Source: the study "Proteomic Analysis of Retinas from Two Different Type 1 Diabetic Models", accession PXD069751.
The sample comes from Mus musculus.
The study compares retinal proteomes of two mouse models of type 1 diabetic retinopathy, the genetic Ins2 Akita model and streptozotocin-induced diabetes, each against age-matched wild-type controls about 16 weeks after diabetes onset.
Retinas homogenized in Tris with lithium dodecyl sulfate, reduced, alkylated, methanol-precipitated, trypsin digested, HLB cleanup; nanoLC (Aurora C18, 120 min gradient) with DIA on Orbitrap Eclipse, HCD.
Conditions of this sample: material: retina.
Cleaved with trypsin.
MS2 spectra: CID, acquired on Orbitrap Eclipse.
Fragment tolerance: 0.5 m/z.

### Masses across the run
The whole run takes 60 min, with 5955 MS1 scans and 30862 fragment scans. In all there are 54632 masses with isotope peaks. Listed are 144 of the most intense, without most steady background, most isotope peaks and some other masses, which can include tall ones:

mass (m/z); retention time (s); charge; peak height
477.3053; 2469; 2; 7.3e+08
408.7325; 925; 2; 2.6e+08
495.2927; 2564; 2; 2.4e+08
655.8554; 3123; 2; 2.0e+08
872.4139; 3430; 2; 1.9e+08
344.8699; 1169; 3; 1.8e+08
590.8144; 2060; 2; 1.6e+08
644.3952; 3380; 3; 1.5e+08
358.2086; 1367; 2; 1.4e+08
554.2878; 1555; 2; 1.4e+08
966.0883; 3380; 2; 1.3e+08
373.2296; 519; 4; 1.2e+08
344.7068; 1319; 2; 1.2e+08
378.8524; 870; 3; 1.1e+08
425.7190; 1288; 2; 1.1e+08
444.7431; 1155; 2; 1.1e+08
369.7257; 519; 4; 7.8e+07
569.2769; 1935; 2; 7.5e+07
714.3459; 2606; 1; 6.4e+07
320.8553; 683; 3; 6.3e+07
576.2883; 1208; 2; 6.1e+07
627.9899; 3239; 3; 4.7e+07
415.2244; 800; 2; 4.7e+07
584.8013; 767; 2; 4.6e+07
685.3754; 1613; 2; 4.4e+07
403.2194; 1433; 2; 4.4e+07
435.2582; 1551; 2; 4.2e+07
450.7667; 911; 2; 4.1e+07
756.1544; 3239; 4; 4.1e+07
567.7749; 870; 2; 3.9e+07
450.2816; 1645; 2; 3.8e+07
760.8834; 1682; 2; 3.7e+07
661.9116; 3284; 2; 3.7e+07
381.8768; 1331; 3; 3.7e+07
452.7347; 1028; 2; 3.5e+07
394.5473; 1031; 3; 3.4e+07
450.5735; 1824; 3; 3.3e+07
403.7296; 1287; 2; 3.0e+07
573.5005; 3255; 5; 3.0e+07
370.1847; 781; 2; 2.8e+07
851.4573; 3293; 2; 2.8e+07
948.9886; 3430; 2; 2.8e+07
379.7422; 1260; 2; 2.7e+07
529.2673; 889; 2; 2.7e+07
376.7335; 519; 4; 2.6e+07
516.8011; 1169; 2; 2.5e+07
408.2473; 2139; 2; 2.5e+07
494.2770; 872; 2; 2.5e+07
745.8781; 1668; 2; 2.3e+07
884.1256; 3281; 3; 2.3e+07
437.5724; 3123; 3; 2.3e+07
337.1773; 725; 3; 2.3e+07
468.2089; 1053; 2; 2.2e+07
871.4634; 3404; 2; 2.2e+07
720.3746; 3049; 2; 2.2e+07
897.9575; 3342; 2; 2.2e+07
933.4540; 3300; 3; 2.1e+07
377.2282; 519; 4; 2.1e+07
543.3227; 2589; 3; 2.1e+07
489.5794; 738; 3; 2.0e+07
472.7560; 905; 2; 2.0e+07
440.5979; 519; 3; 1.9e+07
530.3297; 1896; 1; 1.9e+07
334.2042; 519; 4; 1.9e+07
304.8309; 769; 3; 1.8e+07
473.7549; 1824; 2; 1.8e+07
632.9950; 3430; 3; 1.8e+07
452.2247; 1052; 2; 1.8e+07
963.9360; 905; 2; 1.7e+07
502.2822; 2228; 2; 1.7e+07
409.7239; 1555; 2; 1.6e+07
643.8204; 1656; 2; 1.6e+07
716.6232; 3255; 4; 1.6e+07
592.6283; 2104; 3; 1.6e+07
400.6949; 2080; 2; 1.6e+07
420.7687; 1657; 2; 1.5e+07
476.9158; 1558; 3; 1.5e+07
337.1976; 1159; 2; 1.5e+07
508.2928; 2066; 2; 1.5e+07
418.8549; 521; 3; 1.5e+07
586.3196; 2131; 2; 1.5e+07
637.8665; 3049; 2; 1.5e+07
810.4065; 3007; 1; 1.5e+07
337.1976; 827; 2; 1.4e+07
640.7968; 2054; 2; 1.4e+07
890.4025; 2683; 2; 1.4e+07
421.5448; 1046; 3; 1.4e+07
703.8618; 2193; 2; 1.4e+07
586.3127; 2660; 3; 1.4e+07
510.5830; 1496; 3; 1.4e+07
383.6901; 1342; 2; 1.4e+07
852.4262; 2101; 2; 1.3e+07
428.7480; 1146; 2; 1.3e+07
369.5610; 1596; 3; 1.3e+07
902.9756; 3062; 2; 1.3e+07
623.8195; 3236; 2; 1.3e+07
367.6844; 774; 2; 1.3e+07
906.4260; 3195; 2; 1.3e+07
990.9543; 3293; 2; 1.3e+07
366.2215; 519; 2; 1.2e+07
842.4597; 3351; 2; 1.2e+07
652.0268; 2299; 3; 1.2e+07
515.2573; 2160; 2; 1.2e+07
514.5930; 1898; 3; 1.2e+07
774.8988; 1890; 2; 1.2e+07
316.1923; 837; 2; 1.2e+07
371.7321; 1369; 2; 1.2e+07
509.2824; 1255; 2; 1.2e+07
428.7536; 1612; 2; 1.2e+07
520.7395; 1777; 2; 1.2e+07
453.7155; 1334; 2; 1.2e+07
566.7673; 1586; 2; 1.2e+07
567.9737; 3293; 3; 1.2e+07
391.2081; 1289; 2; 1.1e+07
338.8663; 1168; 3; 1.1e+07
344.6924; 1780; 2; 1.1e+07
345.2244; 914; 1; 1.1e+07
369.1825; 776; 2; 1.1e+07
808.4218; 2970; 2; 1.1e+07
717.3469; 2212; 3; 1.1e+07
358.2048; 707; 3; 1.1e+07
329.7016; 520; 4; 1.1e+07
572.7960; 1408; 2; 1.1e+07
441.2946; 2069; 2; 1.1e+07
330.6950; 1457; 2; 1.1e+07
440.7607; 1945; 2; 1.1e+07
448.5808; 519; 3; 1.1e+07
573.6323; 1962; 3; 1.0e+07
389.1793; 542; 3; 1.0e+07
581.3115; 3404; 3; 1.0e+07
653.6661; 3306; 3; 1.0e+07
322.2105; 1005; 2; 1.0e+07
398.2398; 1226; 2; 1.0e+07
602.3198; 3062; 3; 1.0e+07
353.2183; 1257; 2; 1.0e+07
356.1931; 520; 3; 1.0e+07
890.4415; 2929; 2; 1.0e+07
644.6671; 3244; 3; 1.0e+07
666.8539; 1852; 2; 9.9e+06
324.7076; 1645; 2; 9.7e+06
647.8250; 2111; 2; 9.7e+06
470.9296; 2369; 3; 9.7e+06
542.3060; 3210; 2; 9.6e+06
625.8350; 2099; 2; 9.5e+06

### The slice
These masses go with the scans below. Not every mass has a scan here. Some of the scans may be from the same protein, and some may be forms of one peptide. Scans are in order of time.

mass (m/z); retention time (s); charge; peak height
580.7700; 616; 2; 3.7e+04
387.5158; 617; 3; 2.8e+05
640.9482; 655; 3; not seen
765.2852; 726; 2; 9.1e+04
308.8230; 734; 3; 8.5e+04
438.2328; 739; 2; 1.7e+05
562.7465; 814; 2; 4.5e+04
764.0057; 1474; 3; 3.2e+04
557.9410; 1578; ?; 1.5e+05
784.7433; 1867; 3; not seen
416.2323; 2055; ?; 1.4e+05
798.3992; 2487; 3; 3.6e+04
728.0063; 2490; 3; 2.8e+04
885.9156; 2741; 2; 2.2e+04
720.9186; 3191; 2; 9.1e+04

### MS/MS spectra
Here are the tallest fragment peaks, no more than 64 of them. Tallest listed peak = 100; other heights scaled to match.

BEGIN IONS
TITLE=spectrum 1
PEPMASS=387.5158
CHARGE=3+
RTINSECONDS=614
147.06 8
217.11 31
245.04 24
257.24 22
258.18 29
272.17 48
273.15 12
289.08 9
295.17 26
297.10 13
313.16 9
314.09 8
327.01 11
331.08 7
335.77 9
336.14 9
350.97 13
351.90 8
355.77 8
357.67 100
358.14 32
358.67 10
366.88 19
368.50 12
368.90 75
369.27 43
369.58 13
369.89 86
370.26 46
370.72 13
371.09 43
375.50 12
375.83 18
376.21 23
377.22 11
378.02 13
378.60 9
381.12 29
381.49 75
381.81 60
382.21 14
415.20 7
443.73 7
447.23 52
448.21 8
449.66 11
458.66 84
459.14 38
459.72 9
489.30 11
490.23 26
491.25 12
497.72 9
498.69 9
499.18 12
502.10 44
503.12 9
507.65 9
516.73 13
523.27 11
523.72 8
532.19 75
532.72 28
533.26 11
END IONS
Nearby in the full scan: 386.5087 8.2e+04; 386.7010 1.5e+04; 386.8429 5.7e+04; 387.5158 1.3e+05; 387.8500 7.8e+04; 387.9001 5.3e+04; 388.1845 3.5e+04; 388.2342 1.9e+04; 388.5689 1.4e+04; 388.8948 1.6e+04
Best hit: NEHFSGNLDK
Conf.: highly likely
Competing matches: none in contention
From: Vomeronasal 2, receptor 76 (Vmn2r76, E9Q3F5)
Interpreted peaks: {"147.06": "y1", "489.30": "y4", "459.14": "y8++", "523.72": "y9++", "381.12": "b3", "381.81": "parent-H2O+++"}

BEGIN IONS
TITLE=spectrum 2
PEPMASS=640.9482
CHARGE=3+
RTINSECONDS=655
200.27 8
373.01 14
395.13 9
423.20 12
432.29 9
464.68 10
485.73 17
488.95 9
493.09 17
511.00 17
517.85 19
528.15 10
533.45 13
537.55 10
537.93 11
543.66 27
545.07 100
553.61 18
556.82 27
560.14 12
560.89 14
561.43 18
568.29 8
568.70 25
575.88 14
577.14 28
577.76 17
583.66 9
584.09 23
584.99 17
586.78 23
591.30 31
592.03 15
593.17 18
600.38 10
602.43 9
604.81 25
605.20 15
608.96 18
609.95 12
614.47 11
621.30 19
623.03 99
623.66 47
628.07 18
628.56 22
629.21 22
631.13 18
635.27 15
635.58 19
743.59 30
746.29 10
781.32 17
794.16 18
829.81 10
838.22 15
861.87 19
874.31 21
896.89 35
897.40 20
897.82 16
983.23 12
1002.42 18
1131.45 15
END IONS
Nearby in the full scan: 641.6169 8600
Best hit: KADGEQDEEEKDDGEVK
Conf.: about even
Competing matches: none in contention
From: Cell division cycle and apoptosis regulator protein 1 (Ccar1, Q8CH18), if the peptide is right
Interpreted peaks: {"432.29": "y4", "896.89": "y16++", "200.27": "b2", "629.21": "b6", "1002.42": "b9", "1131.45": "b10", "635.27": "parent-H2O+++"}

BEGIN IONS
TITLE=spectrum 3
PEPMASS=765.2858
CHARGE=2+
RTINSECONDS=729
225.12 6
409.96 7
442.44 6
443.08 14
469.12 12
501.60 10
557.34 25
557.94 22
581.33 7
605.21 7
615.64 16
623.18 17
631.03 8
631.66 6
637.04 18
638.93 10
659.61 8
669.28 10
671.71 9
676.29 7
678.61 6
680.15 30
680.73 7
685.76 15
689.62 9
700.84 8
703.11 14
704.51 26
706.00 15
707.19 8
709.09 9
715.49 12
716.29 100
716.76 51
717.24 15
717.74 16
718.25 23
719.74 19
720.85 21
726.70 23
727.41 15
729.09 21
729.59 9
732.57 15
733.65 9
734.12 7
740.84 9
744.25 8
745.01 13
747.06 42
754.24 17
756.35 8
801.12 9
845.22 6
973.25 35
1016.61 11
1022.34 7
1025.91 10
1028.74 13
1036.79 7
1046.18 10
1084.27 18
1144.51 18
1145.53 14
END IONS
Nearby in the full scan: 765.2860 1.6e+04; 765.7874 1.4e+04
Best hit: AVEEQGDDQDS[+79.9663]EK
Conf.: almost certain
Competing matches: none in contention
From: Heterogeneous nuclear ribonucleoprotein U-like protein 2 (Hnrnpul2, Q00PI9)
Interpreted peaks: {"443.08": "y3", "557.94": "y4", "801.12": "y6", "973.25": "y8", "615.64": "y10++", "680.15": "y11++", "729.59": "y12++", "729.09": "b7", "703.11": "y6-H3PO4", "716.29": "parent-H3PO4++", "756.35": "parent-H2O++"}

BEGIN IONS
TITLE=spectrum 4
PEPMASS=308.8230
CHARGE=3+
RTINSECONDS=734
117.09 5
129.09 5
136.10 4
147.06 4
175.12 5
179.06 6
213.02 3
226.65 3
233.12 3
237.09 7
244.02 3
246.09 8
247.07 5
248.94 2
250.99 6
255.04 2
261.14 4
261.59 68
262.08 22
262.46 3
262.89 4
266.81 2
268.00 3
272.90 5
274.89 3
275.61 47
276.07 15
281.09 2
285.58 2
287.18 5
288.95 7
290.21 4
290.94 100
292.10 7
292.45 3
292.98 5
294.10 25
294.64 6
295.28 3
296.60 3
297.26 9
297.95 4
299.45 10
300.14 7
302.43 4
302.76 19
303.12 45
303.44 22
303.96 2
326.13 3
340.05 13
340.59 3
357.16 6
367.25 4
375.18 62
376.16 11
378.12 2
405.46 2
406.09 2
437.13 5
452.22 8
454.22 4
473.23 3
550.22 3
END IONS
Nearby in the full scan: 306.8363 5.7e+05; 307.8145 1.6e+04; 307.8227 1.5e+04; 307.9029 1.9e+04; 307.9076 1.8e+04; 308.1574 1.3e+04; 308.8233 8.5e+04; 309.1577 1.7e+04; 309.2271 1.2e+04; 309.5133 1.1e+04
Best hit: ISHPDEAR
Conf.: more likely than not
Competing matches: none in contention
From: Polyphosphoinositide phosphatase (Fig4, Q91WF7), if the peptide is right
Interpreted peaks: {"175.12": "y1", "375.18": "y3", "294.10": "y5++", "550.22": "b5", "275.61": "b5++", "340.05": "b6++", "303.12": "parent-H2O+++", "376.16": "y3 iso1"}

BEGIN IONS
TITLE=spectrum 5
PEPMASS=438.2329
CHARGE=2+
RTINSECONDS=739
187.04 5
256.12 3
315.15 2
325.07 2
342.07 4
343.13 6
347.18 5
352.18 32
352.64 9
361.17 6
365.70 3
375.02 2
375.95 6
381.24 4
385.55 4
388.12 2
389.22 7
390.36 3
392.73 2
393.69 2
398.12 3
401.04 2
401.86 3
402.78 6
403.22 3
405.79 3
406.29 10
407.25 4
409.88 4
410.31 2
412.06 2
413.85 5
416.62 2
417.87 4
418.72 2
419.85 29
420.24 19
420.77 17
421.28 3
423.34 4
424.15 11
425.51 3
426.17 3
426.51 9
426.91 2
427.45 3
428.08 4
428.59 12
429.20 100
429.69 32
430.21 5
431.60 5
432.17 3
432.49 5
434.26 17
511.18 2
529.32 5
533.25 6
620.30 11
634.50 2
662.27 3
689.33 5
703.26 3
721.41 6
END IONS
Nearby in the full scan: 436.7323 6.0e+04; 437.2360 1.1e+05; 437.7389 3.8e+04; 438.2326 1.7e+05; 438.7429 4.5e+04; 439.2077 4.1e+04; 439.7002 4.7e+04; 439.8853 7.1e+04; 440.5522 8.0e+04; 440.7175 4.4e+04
Best hit: GPTSVSATR
Conf.: almost certain
Competing matches: none in contention
From: Photoreceptor-specific nuclear receptor (Nr2e3, Q9QXZ7)
Interpreted peaks: {"347.18": "y3", "434.26": "y4", "533.25": "y5", "620.30": "y6", "721.41": "y7", "256.12": "b3", "343.13": "b4", "529.32": "b6", "352.18": "y7-H2O++", "424.15": "b5-H2O", "511.18": "b6-H2O", "429.20": "parent-H2O++"}

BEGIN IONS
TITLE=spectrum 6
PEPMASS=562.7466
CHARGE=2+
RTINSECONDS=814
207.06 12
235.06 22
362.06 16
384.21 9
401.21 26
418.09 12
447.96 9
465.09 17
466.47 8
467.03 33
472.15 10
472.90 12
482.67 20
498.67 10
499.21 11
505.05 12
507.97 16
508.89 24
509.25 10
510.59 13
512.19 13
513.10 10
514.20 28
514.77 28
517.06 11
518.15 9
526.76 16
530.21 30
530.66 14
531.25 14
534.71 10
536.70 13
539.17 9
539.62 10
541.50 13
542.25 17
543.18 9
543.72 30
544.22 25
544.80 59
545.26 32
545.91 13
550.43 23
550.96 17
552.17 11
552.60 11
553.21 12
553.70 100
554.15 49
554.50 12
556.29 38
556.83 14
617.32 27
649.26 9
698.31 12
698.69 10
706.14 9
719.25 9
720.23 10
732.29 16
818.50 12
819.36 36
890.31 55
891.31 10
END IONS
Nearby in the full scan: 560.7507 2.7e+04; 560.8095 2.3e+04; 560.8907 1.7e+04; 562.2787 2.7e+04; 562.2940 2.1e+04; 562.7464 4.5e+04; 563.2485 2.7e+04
Best hit: YAASDSEPER
Conf.: almost certain
Competing matches: none in contention
From: Caskin-1 (Caskin1, Q6P9K8)
Interpreted peaks: {"401.21": "y3", "530.21": "y4", "617.32": "y5", "732.29": "y6", "819.36": "y7", "890.31": "y8", "235.06": "b2", "384.21": "y3-NH3", "512.19": "y4-H2O", "207.06": "a2", "553.70": "parent-H2O++", "891.31": "y8 iso1"}

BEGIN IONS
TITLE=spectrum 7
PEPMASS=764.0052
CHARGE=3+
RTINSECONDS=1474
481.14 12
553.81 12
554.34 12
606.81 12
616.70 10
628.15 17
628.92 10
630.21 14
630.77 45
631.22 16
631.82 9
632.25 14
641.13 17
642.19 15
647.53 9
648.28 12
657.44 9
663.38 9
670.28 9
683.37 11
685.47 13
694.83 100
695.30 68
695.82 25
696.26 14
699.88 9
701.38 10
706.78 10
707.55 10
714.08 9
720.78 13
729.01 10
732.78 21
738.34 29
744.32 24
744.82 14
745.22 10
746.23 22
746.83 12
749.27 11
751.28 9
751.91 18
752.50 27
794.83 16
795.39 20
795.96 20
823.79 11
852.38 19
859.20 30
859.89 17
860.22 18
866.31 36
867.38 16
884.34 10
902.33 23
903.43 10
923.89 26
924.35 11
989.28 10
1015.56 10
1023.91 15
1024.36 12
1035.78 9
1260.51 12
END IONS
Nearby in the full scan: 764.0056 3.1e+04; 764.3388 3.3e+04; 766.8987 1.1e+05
Best hit: EDAEEQTVKPGPEEAMSEEGK
Conf.: almost certain
Competing matches: none in contention
From: Microtubule-associated protein 1A (Map1a, Q9QYR6)
Interpreted peaks: {"751.28": "y7", "553.81": "y10++", "1260.51": "y12", "630.77": "y12++", "694.83": "y13++", "744.32": "y14++", "794.83": "y15++", "859.20": "y16++", "902.33": "b8", "884.34": "b8-H2O", "903.43": "b8 iso1"}

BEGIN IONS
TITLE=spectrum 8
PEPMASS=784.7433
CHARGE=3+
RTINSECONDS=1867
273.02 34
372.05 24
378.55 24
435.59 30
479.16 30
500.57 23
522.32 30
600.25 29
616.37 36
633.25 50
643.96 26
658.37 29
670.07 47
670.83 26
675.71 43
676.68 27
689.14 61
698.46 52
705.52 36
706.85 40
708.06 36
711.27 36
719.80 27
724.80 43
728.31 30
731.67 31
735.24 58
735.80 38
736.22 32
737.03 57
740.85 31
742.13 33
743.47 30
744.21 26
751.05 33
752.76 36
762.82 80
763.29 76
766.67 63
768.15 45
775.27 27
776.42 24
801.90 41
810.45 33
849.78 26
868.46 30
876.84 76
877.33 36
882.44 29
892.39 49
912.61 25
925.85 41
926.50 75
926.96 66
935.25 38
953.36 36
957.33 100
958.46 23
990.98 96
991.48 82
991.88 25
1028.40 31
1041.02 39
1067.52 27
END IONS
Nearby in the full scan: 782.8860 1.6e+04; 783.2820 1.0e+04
Best hit: SGQVEVNITEKPLPQGGPGSTTR
Conf.: highly likely
Competing matches: none in contention
From: Nectin-1 (Nectin1, A0A668KLC0)
Interpreted peaks: {"957.33": "y10", "763.29": "y15++", "876.84": "y17++", "926.50": "y18++", "990.98": "y19++", "1041.02": "y20++", "737.03": "y21+++", "273.02": "b3", "372.05": "b4", "600.25": "b6", "698.46": "b13++", "658.37": "y7-NH3", "958.46": "y10 iso1"}

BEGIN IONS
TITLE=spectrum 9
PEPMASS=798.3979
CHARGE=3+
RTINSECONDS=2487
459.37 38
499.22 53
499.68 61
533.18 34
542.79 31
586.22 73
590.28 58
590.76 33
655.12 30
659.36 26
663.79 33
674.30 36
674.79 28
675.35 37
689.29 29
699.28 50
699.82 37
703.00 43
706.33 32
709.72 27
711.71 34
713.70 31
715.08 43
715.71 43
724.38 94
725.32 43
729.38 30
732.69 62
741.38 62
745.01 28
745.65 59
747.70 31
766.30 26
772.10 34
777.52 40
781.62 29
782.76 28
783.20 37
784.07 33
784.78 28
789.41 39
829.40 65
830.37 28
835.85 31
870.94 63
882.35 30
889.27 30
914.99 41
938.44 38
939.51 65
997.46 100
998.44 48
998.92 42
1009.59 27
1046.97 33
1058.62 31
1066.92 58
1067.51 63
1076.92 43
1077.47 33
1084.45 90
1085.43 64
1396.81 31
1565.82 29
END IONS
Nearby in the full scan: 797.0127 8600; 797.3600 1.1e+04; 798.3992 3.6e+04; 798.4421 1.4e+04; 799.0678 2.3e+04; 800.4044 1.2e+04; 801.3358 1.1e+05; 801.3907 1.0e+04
Best hit: IQNDGPVTIELESPAPGAASSDPK
Conf.: highly likely
Competing matches: none in contention
From: D-aminoacyl-tRNA deacylase 1 (Dtd1, Q9DD18)
Interpreted peaks: {"533.18": "y5", "675.35": "y7", "829.40": "y9", "997.46": "y11", "1084.45": "y12", "542.79": "y12++", "663.79": "y14++", "784.78": "y16++", "835.85": "y17++", "1076.92": "y22++", "724.38": "b7", "938.44": "b9", "1067.51": "b10", "699.28": "b13++", "747.70": "b14++", "783.20": "b15++", "882.35": "y10-H2O", "706.33": "b7-H2O", "725.32": "b7 iso1", "830.37": "y9 iso1", "998.44": "y11 iso1", "1085.43": "y12 iso1"}

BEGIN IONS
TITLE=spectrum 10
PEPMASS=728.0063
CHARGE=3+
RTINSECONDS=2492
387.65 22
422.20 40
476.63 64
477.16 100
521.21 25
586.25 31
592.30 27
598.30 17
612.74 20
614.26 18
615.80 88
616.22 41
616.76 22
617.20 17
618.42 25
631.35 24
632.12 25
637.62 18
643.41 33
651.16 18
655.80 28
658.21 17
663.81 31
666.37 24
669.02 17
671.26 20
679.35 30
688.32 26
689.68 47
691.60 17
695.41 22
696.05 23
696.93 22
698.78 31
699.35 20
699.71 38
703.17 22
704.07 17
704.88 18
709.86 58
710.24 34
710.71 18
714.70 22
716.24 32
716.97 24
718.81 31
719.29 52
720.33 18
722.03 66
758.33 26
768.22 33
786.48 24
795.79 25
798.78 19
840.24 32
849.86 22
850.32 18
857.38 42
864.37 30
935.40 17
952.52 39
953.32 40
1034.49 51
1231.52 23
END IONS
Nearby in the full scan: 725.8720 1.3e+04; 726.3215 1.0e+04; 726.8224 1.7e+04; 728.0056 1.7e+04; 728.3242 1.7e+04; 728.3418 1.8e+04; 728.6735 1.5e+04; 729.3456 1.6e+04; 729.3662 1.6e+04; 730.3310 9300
Best hit: IGGDAATTVNN[+0.9840]NTPDFGFGGQK
Conf.: less likely
Competing matches: IGGDAATTVNNN[+0.9840]TPDFGFGGQK (less likely); IGGDAATTVN[+0.9840]NNTPDFGFGGQK (less likely)
Localization is not certain.
From: Far upstream element-binding protein 2 (Khsrp, Q3U0V1), if the peptide is right
Interpreted peaks, assuming the first: {"952.52": "y9", "698.78": "y13++", "798.78": "y15++", "849.86": "y16++", "586.25": "b7", "786.48": "b9", "615.80": "b13++", "795.79": "b16++", "935.40": "y9-NH3"}

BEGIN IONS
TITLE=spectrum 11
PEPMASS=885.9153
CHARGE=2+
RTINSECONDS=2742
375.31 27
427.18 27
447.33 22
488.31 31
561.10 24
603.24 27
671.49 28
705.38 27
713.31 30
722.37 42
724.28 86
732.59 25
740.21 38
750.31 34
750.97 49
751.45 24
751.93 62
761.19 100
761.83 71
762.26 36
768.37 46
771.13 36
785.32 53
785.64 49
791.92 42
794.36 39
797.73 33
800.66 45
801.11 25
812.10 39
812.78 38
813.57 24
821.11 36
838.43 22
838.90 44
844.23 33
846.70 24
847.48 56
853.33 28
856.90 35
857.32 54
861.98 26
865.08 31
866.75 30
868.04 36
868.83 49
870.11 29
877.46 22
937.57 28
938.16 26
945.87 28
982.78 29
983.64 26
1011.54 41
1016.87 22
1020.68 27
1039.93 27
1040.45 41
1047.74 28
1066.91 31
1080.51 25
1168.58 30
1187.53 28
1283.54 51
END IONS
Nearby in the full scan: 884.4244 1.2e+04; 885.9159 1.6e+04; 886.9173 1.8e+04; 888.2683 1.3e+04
Best hit: NFILDQCNVYNSGQR
Conf.: highly likely
Competing matches: none in contention
From: Heterogeneous nuclear ribonucleoprotein U-like protein 2 (Hnrnpul2, Q00PI9)
Interpreted peaks: {"447.33": "y4", "561.10": "y5", "724.28": "y6", "937.57": "y8", "1040.45": "y9", "1168.58": "y10", "1283.54": "y11", "375.31": "b3", "488.31": "b4", "603.24": "b5", "713.31": "b6-H2O"}

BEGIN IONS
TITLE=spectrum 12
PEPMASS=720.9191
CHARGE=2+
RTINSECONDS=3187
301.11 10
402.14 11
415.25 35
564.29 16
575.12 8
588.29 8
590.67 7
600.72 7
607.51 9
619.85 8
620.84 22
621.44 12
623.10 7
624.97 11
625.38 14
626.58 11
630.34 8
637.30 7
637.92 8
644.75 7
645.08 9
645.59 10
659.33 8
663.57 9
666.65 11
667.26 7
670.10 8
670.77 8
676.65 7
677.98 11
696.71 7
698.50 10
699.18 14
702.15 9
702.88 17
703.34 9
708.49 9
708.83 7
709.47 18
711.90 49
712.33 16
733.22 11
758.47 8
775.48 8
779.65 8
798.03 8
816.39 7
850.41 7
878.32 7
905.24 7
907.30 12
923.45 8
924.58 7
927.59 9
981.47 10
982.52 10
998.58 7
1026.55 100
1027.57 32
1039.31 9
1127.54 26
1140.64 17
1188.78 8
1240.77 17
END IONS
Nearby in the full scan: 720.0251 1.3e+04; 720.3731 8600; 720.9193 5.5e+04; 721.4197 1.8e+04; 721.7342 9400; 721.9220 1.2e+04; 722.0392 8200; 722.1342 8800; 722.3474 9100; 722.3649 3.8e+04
Best hit: SILTPLVSLDTPGK
Conf.: almost certain
Competing matches: none in contention
From: Glyoxalase domain-containing protein 4 (Glod4, Q9CPV4)
Interpreted peaks: {"301.11": "y3", "402.14": "y4", "630.34": "y6", "816.39": "y8", "1026.55": "y10", "1127.54": "y11", "564.29": "y11++", "1240.77": "y12", "620.84": "y12++", "415.25": "b4", "625.38": "b6", "924.58": "b9", "1140.64": "b11", "711.90": "parent-H2O++", "1027.57": "y10 iso1"}

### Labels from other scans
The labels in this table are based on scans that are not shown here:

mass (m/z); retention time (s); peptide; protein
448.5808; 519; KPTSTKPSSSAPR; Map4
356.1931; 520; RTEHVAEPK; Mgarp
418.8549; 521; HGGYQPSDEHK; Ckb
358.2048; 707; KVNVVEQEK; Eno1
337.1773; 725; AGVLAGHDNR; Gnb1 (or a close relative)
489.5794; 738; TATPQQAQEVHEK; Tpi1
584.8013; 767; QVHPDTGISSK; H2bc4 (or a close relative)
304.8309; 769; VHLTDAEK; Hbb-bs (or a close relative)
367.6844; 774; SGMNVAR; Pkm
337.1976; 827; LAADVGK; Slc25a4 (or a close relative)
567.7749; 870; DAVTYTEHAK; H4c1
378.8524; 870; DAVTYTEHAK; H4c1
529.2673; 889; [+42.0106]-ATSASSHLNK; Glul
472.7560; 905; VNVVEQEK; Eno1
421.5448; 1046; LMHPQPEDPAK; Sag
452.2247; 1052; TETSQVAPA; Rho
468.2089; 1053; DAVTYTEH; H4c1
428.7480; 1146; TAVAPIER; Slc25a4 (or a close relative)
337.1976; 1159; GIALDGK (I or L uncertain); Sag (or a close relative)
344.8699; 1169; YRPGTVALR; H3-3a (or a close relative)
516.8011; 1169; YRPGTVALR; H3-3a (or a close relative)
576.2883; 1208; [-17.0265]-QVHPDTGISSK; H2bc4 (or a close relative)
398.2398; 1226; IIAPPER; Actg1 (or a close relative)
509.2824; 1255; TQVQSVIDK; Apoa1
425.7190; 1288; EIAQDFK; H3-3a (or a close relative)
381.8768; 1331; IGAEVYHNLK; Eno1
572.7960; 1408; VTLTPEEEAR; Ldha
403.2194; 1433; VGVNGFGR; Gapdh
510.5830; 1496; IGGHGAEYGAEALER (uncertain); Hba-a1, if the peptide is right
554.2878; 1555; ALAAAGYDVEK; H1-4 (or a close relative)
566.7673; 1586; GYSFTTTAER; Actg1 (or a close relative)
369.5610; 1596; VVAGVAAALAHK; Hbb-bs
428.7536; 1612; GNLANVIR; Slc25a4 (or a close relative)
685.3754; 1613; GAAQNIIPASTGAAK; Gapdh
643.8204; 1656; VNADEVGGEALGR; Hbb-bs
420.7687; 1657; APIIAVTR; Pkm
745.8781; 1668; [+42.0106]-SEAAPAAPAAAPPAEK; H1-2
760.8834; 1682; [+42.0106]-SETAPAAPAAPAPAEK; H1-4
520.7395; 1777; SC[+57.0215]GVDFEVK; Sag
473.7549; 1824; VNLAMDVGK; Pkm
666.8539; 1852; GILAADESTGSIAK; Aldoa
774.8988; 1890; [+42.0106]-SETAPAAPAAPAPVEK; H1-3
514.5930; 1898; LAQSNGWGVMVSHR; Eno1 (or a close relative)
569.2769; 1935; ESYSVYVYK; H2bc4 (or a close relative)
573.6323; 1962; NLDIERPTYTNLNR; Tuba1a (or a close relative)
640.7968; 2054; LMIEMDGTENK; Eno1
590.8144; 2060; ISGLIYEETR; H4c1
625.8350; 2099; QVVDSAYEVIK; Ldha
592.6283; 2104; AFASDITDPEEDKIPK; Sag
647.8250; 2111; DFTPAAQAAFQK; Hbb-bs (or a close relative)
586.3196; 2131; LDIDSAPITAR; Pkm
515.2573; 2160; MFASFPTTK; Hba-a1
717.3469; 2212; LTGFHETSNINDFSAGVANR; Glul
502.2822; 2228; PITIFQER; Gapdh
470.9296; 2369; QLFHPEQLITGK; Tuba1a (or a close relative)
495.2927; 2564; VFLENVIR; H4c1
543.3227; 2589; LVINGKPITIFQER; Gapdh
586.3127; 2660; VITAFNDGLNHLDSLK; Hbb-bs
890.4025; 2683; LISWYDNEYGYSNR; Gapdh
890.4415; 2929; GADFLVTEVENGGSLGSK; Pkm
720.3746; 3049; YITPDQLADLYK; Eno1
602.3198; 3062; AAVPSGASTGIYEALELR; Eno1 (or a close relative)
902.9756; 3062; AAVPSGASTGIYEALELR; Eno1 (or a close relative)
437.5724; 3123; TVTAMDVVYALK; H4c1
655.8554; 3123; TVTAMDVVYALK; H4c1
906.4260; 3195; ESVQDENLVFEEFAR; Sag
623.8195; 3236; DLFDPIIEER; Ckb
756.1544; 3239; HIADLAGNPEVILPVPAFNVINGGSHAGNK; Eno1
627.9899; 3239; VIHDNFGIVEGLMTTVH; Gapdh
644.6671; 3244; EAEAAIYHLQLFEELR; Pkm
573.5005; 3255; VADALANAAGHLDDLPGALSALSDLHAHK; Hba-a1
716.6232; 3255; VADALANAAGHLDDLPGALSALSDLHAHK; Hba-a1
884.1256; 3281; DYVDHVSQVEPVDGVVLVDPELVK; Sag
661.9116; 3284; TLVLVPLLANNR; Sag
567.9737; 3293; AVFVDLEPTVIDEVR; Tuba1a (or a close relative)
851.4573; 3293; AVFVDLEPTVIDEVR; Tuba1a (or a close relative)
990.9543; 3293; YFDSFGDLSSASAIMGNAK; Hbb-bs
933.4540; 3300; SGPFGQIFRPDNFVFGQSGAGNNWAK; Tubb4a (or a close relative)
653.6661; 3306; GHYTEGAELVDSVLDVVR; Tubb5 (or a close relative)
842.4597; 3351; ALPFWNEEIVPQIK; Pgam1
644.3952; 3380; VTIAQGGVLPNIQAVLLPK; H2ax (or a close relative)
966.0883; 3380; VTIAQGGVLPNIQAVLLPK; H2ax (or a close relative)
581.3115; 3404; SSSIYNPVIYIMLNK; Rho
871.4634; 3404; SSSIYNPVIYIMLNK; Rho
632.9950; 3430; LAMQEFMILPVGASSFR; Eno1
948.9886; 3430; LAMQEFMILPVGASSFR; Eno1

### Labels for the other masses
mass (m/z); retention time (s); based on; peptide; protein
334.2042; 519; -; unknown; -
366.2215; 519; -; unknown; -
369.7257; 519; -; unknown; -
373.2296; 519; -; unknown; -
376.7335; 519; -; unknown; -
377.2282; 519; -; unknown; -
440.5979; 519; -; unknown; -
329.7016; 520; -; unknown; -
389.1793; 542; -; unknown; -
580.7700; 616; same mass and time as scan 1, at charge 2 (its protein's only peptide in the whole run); NEHFSGNLDK; Vmn2r76 (rests on one peptide)
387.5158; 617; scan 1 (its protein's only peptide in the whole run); NEHFSGNLDK; Vmn2r76 (rests on one peptide)
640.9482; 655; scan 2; KADGEQDEEEKDDGEVK (uncertain); Ccar1, if the peptide is right
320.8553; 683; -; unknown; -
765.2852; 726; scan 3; AVEEQGDDQDS[+79.9663]EK; Hnrnpul2
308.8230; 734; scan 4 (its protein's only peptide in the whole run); ISHPDEAR (uncertain); Fig4, if the peptide is right (rests on one peptide)
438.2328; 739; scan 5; GPTSVSATR; Nr2e3
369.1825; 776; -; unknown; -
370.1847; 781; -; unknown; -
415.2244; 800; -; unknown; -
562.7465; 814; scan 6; YAASDSEPER; Caskin1
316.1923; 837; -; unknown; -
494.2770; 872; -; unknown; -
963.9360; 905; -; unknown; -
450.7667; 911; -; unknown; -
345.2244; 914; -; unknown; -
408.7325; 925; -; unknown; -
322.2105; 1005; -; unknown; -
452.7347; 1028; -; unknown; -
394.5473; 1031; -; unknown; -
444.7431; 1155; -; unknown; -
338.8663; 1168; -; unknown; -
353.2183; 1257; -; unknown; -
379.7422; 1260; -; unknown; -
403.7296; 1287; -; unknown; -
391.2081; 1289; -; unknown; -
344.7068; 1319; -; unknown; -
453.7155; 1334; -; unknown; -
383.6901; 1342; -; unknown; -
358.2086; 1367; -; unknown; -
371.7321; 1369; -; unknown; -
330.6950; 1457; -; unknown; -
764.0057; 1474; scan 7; EDAEEQTVKPGPEEAMSEEGK; Map1a
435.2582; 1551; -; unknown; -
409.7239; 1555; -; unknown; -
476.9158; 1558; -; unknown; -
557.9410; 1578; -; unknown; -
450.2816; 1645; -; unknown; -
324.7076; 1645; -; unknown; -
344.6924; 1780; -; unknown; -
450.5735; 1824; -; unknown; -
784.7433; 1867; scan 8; SGQVEVNITEKPLPQGGPGSTTR; Nectin1
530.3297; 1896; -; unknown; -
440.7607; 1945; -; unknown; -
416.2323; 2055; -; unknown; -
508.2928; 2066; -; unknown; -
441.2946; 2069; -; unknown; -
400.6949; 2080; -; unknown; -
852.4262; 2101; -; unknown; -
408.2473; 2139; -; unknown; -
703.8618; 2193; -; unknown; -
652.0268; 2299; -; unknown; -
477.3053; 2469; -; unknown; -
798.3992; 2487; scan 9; IQNDGPVTIELESPAPGAASSDPK; Dtd1
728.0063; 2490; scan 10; IGGDAATTVNN[+0.9840]NTPDFGFGGQK (only a guess); Khsrp, if the peptide is right
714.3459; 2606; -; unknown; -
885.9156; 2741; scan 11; NFILDQCNVYNSGQR; Hnrnpul2
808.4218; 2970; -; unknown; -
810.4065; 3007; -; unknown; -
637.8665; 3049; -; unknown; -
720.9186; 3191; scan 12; SILTPLVSLDTPGK; Glod4
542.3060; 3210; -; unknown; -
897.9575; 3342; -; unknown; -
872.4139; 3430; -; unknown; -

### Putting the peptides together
- Scans 3 and 11: 2 peptides of Heterogeneous nuclear ribonucleoprotein U-like protein 2 (Hnrnpul2, Q00PI9). These scans cover residues 173-185 and 530-544 of its 745 residues.